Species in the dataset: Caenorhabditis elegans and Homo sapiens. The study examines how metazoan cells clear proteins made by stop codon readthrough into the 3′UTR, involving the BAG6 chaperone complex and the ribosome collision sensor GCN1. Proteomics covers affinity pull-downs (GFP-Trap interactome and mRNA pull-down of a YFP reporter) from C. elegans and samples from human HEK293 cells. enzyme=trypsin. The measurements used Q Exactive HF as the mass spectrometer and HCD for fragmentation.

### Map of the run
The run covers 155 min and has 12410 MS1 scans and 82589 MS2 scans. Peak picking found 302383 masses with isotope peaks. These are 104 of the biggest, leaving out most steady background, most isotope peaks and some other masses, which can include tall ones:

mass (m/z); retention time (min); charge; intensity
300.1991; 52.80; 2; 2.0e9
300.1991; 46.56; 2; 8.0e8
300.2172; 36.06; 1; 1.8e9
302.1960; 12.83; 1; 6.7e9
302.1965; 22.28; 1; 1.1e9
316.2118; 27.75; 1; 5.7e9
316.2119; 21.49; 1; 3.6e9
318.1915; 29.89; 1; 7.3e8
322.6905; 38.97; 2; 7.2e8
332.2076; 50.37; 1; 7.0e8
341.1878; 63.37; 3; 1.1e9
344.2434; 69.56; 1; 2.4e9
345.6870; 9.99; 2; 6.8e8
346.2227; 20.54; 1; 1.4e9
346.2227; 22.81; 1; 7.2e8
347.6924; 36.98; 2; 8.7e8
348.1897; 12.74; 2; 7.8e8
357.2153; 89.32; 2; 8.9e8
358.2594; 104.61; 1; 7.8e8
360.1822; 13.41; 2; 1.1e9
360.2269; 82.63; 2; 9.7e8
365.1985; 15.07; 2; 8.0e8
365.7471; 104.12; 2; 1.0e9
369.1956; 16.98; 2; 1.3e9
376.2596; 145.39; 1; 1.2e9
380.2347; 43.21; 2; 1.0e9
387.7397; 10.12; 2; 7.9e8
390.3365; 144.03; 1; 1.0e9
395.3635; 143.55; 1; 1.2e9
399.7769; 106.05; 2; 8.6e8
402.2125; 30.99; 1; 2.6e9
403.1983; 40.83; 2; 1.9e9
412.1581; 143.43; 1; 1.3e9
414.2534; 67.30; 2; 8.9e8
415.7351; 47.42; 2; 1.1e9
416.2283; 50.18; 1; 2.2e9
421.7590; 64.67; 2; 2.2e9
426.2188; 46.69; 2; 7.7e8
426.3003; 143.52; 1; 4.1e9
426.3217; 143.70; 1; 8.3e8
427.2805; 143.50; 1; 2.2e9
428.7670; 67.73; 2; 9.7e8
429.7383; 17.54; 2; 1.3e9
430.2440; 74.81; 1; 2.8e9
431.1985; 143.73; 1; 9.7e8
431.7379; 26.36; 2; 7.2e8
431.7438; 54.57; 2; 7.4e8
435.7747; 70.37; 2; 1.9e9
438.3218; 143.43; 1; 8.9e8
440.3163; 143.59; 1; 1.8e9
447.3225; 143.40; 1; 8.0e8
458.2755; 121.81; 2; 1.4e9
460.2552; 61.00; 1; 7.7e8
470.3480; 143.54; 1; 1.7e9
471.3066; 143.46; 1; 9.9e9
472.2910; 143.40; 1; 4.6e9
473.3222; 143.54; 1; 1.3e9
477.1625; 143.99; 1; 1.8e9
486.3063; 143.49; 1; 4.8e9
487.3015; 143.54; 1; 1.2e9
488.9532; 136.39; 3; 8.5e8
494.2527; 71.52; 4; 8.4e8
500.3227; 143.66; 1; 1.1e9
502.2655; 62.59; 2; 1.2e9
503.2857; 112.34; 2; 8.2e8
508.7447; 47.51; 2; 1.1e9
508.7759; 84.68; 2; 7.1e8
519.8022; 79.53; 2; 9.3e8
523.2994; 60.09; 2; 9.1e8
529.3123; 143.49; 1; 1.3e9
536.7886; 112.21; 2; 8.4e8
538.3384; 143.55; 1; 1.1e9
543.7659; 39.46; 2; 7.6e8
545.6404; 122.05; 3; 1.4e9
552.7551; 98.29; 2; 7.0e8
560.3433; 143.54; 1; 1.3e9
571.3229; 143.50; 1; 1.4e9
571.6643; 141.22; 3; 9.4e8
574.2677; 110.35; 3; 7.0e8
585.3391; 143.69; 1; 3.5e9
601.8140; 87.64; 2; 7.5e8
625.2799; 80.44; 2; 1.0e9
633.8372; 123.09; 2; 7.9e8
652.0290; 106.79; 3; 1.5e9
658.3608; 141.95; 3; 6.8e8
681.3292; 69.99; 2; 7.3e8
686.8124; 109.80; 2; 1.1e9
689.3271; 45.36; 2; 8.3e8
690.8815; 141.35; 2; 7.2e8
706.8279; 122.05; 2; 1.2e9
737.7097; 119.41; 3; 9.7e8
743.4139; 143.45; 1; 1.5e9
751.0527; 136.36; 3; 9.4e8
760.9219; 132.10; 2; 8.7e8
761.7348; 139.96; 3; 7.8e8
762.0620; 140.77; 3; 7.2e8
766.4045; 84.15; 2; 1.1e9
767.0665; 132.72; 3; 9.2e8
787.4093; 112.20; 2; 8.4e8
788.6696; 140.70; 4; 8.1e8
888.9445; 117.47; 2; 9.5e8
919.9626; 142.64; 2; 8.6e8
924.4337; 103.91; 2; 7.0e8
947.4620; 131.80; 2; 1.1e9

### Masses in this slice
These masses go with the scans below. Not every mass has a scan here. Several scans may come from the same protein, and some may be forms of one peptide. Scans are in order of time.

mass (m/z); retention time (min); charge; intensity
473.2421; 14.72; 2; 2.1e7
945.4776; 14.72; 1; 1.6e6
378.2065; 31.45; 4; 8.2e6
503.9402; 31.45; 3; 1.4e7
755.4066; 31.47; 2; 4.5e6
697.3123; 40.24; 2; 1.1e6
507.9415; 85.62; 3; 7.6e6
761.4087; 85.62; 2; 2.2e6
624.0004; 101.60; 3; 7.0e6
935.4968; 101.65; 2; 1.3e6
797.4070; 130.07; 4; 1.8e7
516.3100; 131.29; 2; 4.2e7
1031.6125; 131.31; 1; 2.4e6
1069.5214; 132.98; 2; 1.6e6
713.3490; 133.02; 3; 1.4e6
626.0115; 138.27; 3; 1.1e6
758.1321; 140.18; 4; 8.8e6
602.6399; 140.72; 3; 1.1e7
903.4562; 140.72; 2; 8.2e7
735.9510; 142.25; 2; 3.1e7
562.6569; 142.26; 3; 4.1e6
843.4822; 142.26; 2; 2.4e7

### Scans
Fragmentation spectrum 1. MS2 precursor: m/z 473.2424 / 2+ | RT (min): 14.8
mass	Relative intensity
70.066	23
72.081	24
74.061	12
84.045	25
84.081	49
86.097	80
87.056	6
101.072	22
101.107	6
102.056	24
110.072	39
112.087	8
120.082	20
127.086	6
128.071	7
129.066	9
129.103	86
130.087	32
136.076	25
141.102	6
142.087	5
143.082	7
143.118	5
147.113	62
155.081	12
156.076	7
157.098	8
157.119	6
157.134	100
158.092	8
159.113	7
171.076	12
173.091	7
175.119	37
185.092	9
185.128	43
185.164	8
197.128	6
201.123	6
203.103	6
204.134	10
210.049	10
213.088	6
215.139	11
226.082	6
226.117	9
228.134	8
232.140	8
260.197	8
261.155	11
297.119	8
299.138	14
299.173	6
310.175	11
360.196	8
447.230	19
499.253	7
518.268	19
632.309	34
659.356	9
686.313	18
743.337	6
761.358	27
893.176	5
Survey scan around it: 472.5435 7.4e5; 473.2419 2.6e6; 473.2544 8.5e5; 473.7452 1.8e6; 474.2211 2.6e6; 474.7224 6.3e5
Peaks accounted for: y1 +R (175.119) | y2 +G (232.140) | y3 +Q (360.196) | y4 +S (447.230) | y5 +A (518.268) | y6 +N (632.309) | y7 +E (761.358) | b2 +AL (185.128) | b5 +ENA (499.253) | y1-NH3 (158.092) | y7-H2O (743.337) | a2 (157.134) | imm(E-H2O) (84.045) | imm(L/I) (86.097) | imm(N) (87.056) | imm(Q) (101.072) | imm(E) (102.056) | imm(R-NH3) (112.087)
Putative peptide: ALENASQGR
How sure: 0.99

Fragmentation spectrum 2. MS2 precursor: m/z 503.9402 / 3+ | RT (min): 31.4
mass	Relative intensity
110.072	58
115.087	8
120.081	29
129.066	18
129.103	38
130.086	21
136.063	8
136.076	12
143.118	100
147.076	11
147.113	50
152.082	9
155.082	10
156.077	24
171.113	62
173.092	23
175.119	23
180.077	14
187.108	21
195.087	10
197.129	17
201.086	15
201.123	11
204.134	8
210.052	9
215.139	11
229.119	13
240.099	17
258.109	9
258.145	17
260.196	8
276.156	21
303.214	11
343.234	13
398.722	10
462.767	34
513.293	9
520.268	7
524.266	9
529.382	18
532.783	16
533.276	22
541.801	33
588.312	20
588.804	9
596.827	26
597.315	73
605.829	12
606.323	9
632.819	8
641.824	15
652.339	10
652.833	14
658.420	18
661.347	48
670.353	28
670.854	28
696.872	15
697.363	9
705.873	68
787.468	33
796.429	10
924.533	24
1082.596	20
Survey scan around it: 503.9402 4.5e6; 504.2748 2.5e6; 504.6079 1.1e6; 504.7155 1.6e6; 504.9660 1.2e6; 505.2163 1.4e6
Peaks accounted for: y1 +K (147.113) | y2 +R (303.214) | y4 +LL (529.382) | y5 +E (658.420) | y6 +E (787.468) | y7 +H (924.533) | y7++ (462.767) | y8++ +T (513.293) | y9 +G (1082.596) | y9++ (541.801) | y10++ +Q (605.829) | y11++ +E (670.353) | y12++ +A (705.873) | b2 +VA (171.113) | y1-H2O (129.103) | y1-NH3 (130.086) | y10-H2O++ (596.827) | y10-NH3++ (597.315) | y11-H2O++ (661.347) | y12-H2O++ (696.872) | y12-NH3++ (697.363) | a2 (143.118) | internal-AE-CO (173.092) | internal-AE (201.086) | internal-EQ-H2O (240.099) | internal-EQ (258.109) | imm(H) (110.072) | y11++ isotope (670.854)
Putative peptide: VAEQGTHEELLRK
How sure: 0.99

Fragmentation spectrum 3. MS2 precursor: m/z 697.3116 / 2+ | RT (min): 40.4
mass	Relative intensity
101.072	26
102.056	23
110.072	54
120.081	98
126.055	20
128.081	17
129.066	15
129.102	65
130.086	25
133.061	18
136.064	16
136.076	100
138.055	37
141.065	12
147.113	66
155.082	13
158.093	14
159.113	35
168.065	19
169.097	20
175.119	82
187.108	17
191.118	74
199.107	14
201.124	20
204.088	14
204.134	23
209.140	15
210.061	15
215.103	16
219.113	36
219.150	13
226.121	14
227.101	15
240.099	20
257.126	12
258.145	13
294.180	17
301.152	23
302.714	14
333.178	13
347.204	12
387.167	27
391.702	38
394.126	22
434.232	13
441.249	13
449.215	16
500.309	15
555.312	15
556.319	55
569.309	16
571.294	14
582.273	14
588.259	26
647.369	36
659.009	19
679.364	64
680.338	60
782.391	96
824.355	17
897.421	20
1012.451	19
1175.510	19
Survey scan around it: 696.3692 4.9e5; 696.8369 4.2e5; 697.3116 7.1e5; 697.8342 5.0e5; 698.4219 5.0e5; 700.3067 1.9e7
Peaks accounted for: y1 +R (175.119) | y3 +AT (347.204) | y4 +S (434.232) | y5 +H (571.294) | y7 +PN (782.391) | y7++ (391.702) | y8 +D (897.421) | y8++ (449.215) | y9 +D (1012.451) | y10 +Y (1175.510) | y10++ (588.259) | b2 +AF (219.113) | y1-NH3 (158.093) | a2 (191.118) | internal-YDD (394.126) | imm(H) (110.072) | imm(F) (120.081) | imm(Y) (136.076)
Putative peptide: AFYDDPNHSATR
How sure: 0.99

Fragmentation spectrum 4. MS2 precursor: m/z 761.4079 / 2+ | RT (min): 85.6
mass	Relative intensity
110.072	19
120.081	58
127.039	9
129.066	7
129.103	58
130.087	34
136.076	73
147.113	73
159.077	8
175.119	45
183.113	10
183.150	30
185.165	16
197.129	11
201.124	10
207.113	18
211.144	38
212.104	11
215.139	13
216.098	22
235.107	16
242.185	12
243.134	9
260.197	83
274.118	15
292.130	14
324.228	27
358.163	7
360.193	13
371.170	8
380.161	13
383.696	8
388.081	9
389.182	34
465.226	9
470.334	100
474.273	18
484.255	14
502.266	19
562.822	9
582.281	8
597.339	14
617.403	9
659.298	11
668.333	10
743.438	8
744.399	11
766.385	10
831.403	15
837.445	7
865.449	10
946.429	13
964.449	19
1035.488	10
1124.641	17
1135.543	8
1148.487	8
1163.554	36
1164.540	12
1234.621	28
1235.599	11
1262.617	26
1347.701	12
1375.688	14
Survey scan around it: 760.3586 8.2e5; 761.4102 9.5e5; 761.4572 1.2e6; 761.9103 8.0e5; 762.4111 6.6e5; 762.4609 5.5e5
Peaks accounted for: y1 +K (147.113) | y2 +L (260.197) | y10 (1124.641) | y10++ (562.822) | b2 +FS (235.107) | b8 (964.449) | b9 +A (1035.488) | b10 +Q (1163.554) | b10++ (582.281) | b11 +V (1262.617) | b12 +L (1375.688) | y1-H2O (129.103) | y1-NH3 (130.087) | y2-H2O (242.185) | b3-H2O (380.161) | b7-H2O (831.403) | b8-H2O (946.429) | a2 (207.113) | a11 (1234.621) | a12 (1347.701) | imm(F) (120.081) | imm(Y) (136.076)
Putative peptide: FSYPTRPDAQVLK
How sure: 0.99

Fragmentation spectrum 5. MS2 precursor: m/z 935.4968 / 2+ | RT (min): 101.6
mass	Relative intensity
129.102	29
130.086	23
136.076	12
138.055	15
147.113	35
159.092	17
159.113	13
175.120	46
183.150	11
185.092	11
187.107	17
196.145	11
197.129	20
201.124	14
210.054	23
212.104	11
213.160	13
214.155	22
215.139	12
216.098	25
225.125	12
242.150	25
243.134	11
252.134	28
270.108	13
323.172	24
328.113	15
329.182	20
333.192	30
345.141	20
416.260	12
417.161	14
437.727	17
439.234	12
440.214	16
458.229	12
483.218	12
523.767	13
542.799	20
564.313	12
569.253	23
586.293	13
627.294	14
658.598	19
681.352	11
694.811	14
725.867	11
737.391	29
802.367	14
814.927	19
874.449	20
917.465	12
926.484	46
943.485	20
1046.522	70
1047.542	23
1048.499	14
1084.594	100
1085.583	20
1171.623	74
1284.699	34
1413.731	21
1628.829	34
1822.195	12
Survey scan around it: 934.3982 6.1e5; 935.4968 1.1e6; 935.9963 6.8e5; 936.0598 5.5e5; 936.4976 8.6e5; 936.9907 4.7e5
Peaks accounted for: y1 +R (175.120) | y3 +IQ (416.260) | y6 +SYA (737.391) | y7 +H (874.449) | y9 +PL (1084.594) | y9++ (542.799) | y10 +S (1171.623) | y11 +L (1284.699) | y12 +E (1413.731) | y14 +SQ (1628.829) | y14++ (814.927) | b2 +QL (242.150) | b3 +S (329.182) | b5 +QE (586.293) | b2-NH3 (225.125) | b4-H2O (439.234) | b4-NH3 (440.214) | b5-NH3 (569.253) | b6-H2O (681.352) | a2 (214.155) | parent-H2O++ (926.484) | internal-SP (185.092) | internal-LS (201.124) | internal-EL-CO (215.139) | internal-SQ (216.098) | internal-EL (243.134) | internal-SQE (345.141) | imm(Y) (136.076)
Putative peptide: QLSQELSPLHSYAIQR
How sure: 0.99

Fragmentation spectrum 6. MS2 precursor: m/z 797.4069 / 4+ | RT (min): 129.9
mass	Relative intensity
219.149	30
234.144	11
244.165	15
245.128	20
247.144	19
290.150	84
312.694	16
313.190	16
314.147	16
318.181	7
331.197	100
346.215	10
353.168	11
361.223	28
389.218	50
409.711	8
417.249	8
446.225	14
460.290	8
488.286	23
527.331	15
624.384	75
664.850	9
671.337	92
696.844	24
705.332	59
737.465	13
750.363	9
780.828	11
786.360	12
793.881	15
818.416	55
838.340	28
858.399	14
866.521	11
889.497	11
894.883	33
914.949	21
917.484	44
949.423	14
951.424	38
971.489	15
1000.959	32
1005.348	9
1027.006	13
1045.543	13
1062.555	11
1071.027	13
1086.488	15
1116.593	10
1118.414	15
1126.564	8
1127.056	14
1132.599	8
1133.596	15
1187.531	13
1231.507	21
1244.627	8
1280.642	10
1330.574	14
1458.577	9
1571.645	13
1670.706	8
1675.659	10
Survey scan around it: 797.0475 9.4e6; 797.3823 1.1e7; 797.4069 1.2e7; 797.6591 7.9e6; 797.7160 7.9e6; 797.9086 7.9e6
Peaks accounted for: y5 (527.331) | y6 +P (624.384) | y6++ (312.694) | y7 +L (737.465) | y8 +E (866.521) | y10 +HE (1132.599) | y13++ +HDD (750.363) | y14++ +S (793.881) | y15++ +E (858.399) | y16++ +L (914.949) | y17++ +L (971.489) | y19++ +AQ (1071.027) | b6 (705.332) | b6++ (353.168) | b7 +L (818.416) | b7++ (409.711) | b8 +V (917.484) | b9 +Q (1045.543) | b10 +A (1116.593) | b11 +Q (1244.627) | y18-NH3++ (1027.006) | y20-NH3++ (1126.564) | internal-AQL (313.190) | y20-NH3++ isotope (1127.056) | y10 isotope (1133.596)
Putative peptide: RGVYNDLVQAQLLESHDDHEELPPLAAR selected as M+1
How sure: 0.99

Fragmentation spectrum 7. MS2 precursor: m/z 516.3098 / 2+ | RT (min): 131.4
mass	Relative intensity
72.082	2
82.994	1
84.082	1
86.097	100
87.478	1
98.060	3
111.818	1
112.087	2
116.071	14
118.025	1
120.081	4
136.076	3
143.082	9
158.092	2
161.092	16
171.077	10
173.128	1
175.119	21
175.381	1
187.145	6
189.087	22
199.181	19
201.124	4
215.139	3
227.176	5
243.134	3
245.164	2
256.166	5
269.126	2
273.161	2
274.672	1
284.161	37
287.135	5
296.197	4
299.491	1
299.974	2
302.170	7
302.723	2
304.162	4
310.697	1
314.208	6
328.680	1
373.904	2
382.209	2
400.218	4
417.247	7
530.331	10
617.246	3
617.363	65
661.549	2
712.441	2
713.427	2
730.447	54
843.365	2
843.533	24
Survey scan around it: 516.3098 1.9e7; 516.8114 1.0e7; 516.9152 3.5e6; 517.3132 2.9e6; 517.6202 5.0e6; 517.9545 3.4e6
Peaks accounted for: y1 +R (175.119) | y2 +E (304.162) | y3 +L (417.247) | y4 +L (530.331) | y5 +S (617.363) | y6 +I (730.447) | y7 +I (843.533) | b2 +ST (189.087) | b3 +I (302.170) | y1-NH3 (158.092) | y2-NH3 (287.135) | y3-NH3 (400.218) | y6-H2O (712.441) | y6-NH3 (713.427) | b2-H2O (171.077) | b3-H2O (284.161) | a2 (161.092) | internal-IS-CO (173.128) | internal-TI-CO (187.145) | internal-II-CO (199.181) | internal-IS (201.124) | internal-TI (215.139) | internal-II (227.176) | internal-LE (243.134) | internal-IIS-H2O (296.197) | internal-IIS (314.208) | imm(L/I) (86.097) | imm(R-NH3) (112.087)
Putative peptide: STIISLLER
How sure: 0.99

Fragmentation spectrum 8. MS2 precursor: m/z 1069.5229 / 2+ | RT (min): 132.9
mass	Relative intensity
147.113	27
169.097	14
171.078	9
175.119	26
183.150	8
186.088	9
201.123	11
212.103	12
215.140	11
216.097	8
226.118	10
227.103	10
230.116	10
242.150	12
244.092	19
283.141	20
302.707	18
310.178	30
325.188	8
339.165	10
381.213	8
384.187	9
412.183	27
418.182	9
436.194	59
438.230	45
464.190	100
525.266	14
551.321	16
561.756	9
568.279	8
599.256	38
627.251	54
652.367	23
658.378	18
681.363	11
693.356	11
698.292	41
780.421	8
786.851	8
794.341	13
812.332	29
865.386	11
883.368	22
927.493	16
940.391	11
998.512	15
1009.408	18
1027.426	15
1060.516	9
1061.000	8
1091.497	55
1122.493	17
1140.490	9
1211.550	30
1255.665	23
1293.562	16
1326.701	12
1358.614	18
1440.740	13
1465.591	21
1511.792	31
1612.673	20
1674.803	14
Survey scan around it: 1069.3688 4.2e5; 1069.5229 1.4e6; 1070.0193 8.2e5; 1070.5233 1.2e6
Peaks accounted for: y1 +K (147.113) | y2 +Y (310.178) | y3 +A (381.213) | y4 +G (438.230) | y5 +L (551.321) | y6 +T (652.367) | y7 +Q (780.421) | y8 +F (927.493) | y9 +A (998.512) | y12 +GSI (1255.665) | y13 +A (1326.701) | y14 +N (1440.740) | y15 +A (1511.792) | b4 (464.190) | b5 +Y (627.251) | b6 +A (698.292) | b7 +N (812.332) | b8 +A (883.368) | b9 +G (940.391) | b10 +S (1027.426) | b11 +I (1140.490) | b12 +A (1211.550) | b13 +F (1358.614) | b10-H2O (1009.408) | b11-H2O (1122.493) | b11-H2O++ (561.756) | a4 (436.194) | a5 (599.256) | parent-H2O++ (1060.516) | parent-NH3++ (1061.000) | internal-AN (186.088) | internal-SI (201.123) | internal-QT-H2O (212.103) | internal-TL (215.140) | internal-NT (216.097) | internal-QT (230.116) | internal-LGA (242.150)
Putative peptide: (-17.03)-QNTHYANAGSIAFQTLGAYK
How sure: 0.99

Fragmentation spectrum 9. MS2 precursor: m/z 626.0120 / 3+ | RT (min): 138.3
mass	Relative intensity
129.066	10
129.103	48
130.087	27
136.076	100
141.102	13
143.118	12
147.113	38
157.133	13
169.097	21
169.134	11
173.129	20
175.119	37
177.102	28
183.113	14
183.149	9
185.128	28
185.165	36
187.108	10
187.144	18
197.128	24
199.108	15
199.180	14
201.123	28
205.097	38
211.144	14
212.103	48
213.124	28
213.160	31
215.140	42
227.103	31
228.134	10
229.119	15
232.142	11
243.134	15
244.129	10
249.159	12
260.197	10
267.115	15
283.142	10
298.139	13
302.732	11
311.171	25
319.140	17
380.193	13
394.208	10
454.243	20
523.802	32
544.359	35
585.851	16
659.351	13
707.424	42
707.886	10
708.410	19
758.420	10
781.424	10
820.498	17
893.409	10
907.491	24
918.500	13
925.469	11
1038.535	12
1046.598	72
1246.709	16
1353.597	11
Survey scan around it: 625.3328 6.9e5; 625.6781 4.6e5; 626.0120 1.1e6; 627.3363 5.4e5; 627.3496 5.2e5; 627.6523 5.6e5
Peaks accounted for: y1 +K (147.113) | y5 (544.359) | y6 +Y (707.424) | y7 +I (820.498) | y9 +PE (1046.598) | y9++ (523.802) | y11 +SL (1246.709) | b2 +FG (205.097) | b3 +N (319.140) | y1-H2O (129.103) | y1-NH3 (130.087) | a2 (177.102) | internal-PNV (311.171) | imm(Y) (136.076)
Putative peptide: FGNPNVSLPEIYGALRK selected as M+1
How sure: 0.98

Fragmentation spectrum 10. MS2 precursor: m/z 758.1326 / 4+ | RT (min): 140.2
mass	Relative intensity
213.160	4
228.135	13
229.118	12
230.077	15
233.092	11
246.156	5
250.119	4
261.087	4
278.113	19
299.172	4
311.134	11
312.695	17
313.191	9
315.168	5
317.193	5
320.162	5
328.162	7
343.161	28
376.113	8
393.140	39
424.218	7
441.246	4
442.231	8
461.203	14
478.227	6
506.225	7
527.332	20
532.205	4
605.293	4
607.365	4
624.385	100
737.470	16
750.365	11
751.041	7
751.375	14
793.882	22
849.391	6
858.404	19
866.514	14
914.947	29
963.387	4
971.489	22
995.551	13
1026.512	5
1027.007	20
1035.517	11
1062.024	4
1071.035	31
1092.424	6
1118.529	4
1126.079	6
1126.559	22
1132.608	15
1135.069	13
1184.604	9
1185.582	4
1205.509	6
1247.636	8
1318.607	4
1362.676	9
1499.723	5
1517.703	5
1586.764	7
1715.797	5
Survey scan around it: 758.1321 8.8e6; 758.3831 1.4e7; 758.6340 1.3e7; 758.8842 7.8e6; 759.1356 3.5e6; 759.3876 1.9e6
Peaks accounted for: y2 +AR (246.156) | y3 +A (317.193) | y5 +PL (527.332) | y6 +P (624.385) | y6++ (312.695) | y7 +L (737.470) | y8 +E (866.514) | y9 +E (995.551) | y10 +H (1132.608) | y11 +D (1247.636) | y12 +D (1362.676) | y13 +H (1499.723) | y13++ (750.365) | y14 +S (1586.764) | y14++ (793.882) | y15 +E (1715.797) | y15++ (858.404) | y16++ +L (914.947) | y17++ +L (971.489) | y18++ +Q (1035.517) | y19++ +A (1071.035) | y20++ +Q (1135.069) | y21++ +V (1184.604) | b3 +GVY (320.162) | y15-H2O++ (849.391) | y18-H2O++ (1026.512) | y18-NH3++ (1027.007) | y19-H2O++ (1062.024) | y20-NH3++ (1126.559) | b5-NH3 (532.205) | internal-LV (213.160) | internal-VQ (228.135) | internal-DL (229.118) | internal-ND (230.077) | internal-YN-CO (250.119) | internal-YN (278.113) | internal-VQA (299.172) | internal-QAQ (328.162) | internal-NDL (343.161) | internal-YND (393.140) | internal-QAQL (441.246) | internal-NDLV (442.231) | internal-YNDL (506.225)
Putative peptide: GVYNDLVQAQLLESHDDHEELPPLAAR
How sure: 0.99

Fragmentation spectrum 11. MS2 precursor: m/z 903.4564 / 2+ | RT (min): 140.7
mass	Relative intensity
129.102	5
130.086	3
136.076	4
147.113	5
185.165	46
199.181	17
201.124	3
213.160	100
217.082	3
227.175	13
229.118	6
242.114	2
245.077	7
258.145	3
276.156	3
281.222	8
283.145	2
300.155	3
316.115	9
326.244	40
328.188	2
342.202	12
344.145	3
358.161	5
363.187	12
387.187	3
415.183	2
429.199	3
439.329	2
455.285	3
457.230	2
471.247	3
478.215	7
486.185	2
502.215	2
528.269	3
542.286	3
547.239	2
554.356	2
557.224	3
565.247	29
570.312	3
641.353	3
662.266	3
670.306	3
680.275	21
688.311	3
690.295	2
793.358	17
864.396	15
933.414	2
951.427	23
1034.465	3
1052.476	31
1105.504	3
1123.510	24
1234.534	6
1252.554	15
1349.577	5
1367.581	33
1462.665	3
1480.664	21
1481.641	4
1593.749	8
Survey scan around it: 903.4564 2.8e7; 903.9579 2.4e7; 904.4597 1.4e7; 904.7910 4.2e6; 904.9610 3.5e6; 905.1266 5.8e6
Peaks accounted for: y1 +K (147.113) | y2 +E (276.156) | y3 +S (363.187) | y4 +D (478.215) | y5 +S (565.247) | y6 +D (680.275) | y7 +L (793.358) | y8 +A (864.396) | y9 +S (951.427) | y10 +T (1052.476) | y11 +A (1123.510) | y12 +E (1252.554) | y13 +D (1367.581) | y14 +L (1480.664) | y15 +L (1593.749) | b2 +VL (213.160) | b3 +L (326.244) | b4 +L (439.329) | b5 +D (554.356) | y1-H2O (129.102) | y1-NH3 (130.086) | y2-H2O (258.145) | y5-H2O (547.239) | y6-H2O (662.266) | y9-H2O (933.414) | y10-H2O (1034.465) | y11-H2O (1105.504) | y12-H2O (1234.534) | y13-H2O (1349.577) | y14-H2O (1462.665) | a2 (185.165) | internal-LL-CO (199.181) | internal-LD-CO (201.124) | internal-SE (217.082) | internal-LL (227.175) | internal-LD (229.118) | internal-DE (245.077) | internal-ALD (300.155) | internal-DEA (316.115) | internal-LLD (342.202) | internal-LDE (358.161) | internal-SALD (387.187) | internal-LDEA (429.199) | internal-LLLD (455.285) | internal-LLDE (471.247)
Putative peptide: VLLLDEATSALDSDSEK
How sure: 0.99

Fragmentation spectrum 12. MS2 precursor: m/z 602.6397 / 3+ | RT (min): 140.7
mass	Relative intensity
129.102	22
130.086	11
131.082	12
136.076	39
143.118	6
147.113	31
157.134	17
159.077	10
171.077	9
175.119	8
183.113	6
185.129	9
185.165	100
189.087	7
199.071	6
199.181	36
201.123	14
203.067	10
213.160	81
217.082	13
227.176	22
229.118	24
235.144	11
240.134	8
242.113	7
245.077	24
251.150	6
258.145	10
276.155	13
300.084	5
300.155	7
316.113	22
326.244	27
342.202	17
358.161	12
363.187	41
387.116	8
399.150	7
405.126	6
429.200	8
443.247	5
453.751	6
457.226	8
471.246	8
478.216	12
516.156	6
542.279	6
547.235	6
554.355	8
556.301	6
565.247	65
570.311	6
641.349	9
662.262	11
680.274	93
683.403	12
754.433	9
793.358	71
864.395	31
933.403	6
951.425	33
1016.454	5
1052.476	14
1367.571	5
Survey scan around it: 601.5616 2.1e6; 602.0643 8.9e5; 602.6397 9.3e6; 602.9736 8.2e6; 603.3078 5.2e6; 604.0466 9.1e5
The same neutral mass as scan 11, in a different charge state and at about the same time. Recurring here: that scan's y4, y5, y6, y7, y8, y9, y10 and y13.
Peaks accounted for: y1 +K (147.113) | y2 +E (276.155) | y3 +S (363.187) | y4 +D (478.216) | y5 +S (565.247) | y6 +D (680.274) | y7 +L (793.358) | y8 +A (864.395) | y9 +S (951.425) | y10 +T (1052.476) | y13 +DEA (1367.571) | b2 +VL (213.160) | b3 +L (326.244) | b5 +LD (554.355) | b6 +E (683.403) | b7 +A (754.433) | y1-H2O (129.102) | y1-NH3 (130.086) | y2-H2O (258.145) | y5-H2O (547.235) | y6-H2O (662.262) | a2 (185.165) | internal-SA-CO (131.082) | internal-AL-CO (157.134) | internal-SA (159.077) | internal-TS-H2O (171.077) | internal-AL (185.129) | internal-TS (189.087) | internal-SE-H2O (199.071) | internal-LL-CO (199.181) | internal-LD-CO (201.123) | internal-DS (203.067) | internal-SE (217.082) | internal-LL (227.176) | internal-LD (229.118) | internal-DE (245.077) | internal-ALD (300.155) | internal-DEA (316.113) | internal-LLD (342.202) | internal-LDE (358.161) | internal-DSDS (405.126) | internal-LDEA (429.200) | internal-LLDE (471.246)
Putative peptide: VLLLDEATSALDSDSEK
How sure: 0.99

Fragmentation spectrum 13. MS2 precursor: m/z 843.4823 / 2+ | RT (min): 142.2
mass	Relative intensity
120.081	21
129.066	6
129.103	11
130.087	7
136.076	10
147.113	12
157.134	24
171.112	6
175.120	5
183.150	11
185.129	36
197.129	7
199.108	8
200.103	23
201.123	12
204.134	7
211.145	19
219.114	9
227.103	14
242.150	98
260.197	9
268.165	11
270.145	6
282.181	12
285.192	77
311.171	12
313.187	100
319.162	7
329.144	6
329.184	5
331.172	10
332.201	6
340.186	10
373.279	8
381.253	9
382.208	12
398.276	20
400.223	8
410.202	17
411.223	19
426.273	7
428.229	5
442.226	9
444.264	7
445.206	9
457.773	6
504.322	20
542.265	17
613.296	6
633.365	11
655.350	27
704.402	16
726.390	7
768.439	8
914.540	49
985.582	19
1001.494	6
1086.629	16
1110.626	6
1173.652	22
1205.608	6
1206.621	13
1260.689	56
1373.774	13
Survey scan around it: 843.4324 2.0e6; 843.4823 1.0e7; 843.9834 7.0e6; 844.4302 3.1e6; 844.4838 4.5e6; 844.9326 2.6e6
Peaks accounted for: y1 +K (147.113) | y2 +I (260.197) | y3 +L (373.279) | y4 +M (504.322) | y5 +E (633.365) | y6 +A (704.402) | y8 +PI (914.540) | y8++ (457.773) | y9 +A (985.582) | y10 +T (1086.629) | y11 +S (1173.652) | y12 +S (1260.689) | y13 +I (1373.774) | b2 +LA (185.129) | b3 +G (242.150) | b4 +A (313.187) | b5 +I (426.273) | y1-H2O (129.103) | y1-NH3 (130.087) | a2 (157.134) | a4 (285.192) | a5 (398.276) | internal-AG (129.066) | internal-PI-CO (183.150) | internal-AGA (200.103) | internal-IS (201.123) | internal-PI (211.145) | internal-TAP (270.145) | internal-API (282.181) | internal-GAIS (329.184) | internal-PIAE (411.223) | internal-PIAEM (542.265) | internal-PIAEML (655.350)
Putative peptide: LAGAISSTAPIAEMLIK
How sure: 0.99

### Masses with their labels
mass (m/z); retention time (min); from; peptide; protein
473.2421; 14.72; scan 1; ALENASQGR; pgp-6
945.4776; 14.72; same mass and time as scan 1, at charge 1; ALENASQGR; pgp-6
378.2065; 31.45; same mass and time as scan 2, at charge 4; VAEQGTHEELLRK; pgp-6
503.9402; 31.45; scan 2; VAEQGTHEELLRK; pgp-6
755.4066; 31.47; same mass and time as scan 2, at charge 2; VAEQGTHEELLRK; pgp-6
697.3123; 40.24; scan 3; AFYDDPNHSATR; pgp-6
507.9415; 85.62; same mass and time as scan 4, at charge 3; FSYPTRPDAQVLK; pgp-6
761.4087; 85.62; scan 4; FSYPTRPDAQVLK; pgp-6
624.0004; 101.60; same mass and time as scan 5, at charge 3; QLSQELSPLHSYAIQR; pgp-6
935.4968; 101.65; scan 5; QLSQELSPLHSYAIQR; pgp-6
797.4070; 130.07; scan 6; RGVYNDLVQAQLLESHDDHEELPPLAAR selected as M+1; pgp-6
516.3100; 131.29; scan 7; STIISLLER; pgp-6
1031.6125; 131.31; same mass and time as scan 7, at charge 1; STIISLLER; pgp-6
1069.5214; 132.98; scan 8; (-17.03)-QNTHYANAGSIAFQTLGAYK; pgp-6
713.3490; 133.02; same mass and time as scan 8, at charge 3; (-17.03)-QNTHYANAGSIAFQTLGAYK; pgp-6
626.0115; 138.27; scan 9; FGNPNVSLPEIYGALRK selected as M+1; pgp-6
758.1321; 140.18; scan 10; GVYNDLVQAQLLESHDDHEELPPLAAR; pgp-6
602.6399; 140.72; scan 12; VLLLDEATSALDSDSEK; pgp-6
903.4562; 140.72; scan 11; VLLLDEATSALDSDSEK; pgp-6
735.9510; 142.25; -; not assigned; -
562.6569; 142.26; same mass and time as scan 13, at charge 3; LAGAISSTAPIAEMLIK; pgp-6
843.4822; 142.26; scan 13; LAGAISSTAPIAEMLIK; pgp-6

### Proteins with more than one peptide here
- Scans 1, 2, 3, 4, 5, 6, 7, 8, 9, 10, 11, 12 and 13: 12 peptides of p-GlycoProtein related (pgp-6, Q22656). These scans cover residues 231-250, 343-359, 388-400, 479-495, 561-569, 608-651, 784-795, 1058-1066, 1176-1192 and 1231-1243 of its 1263 residues.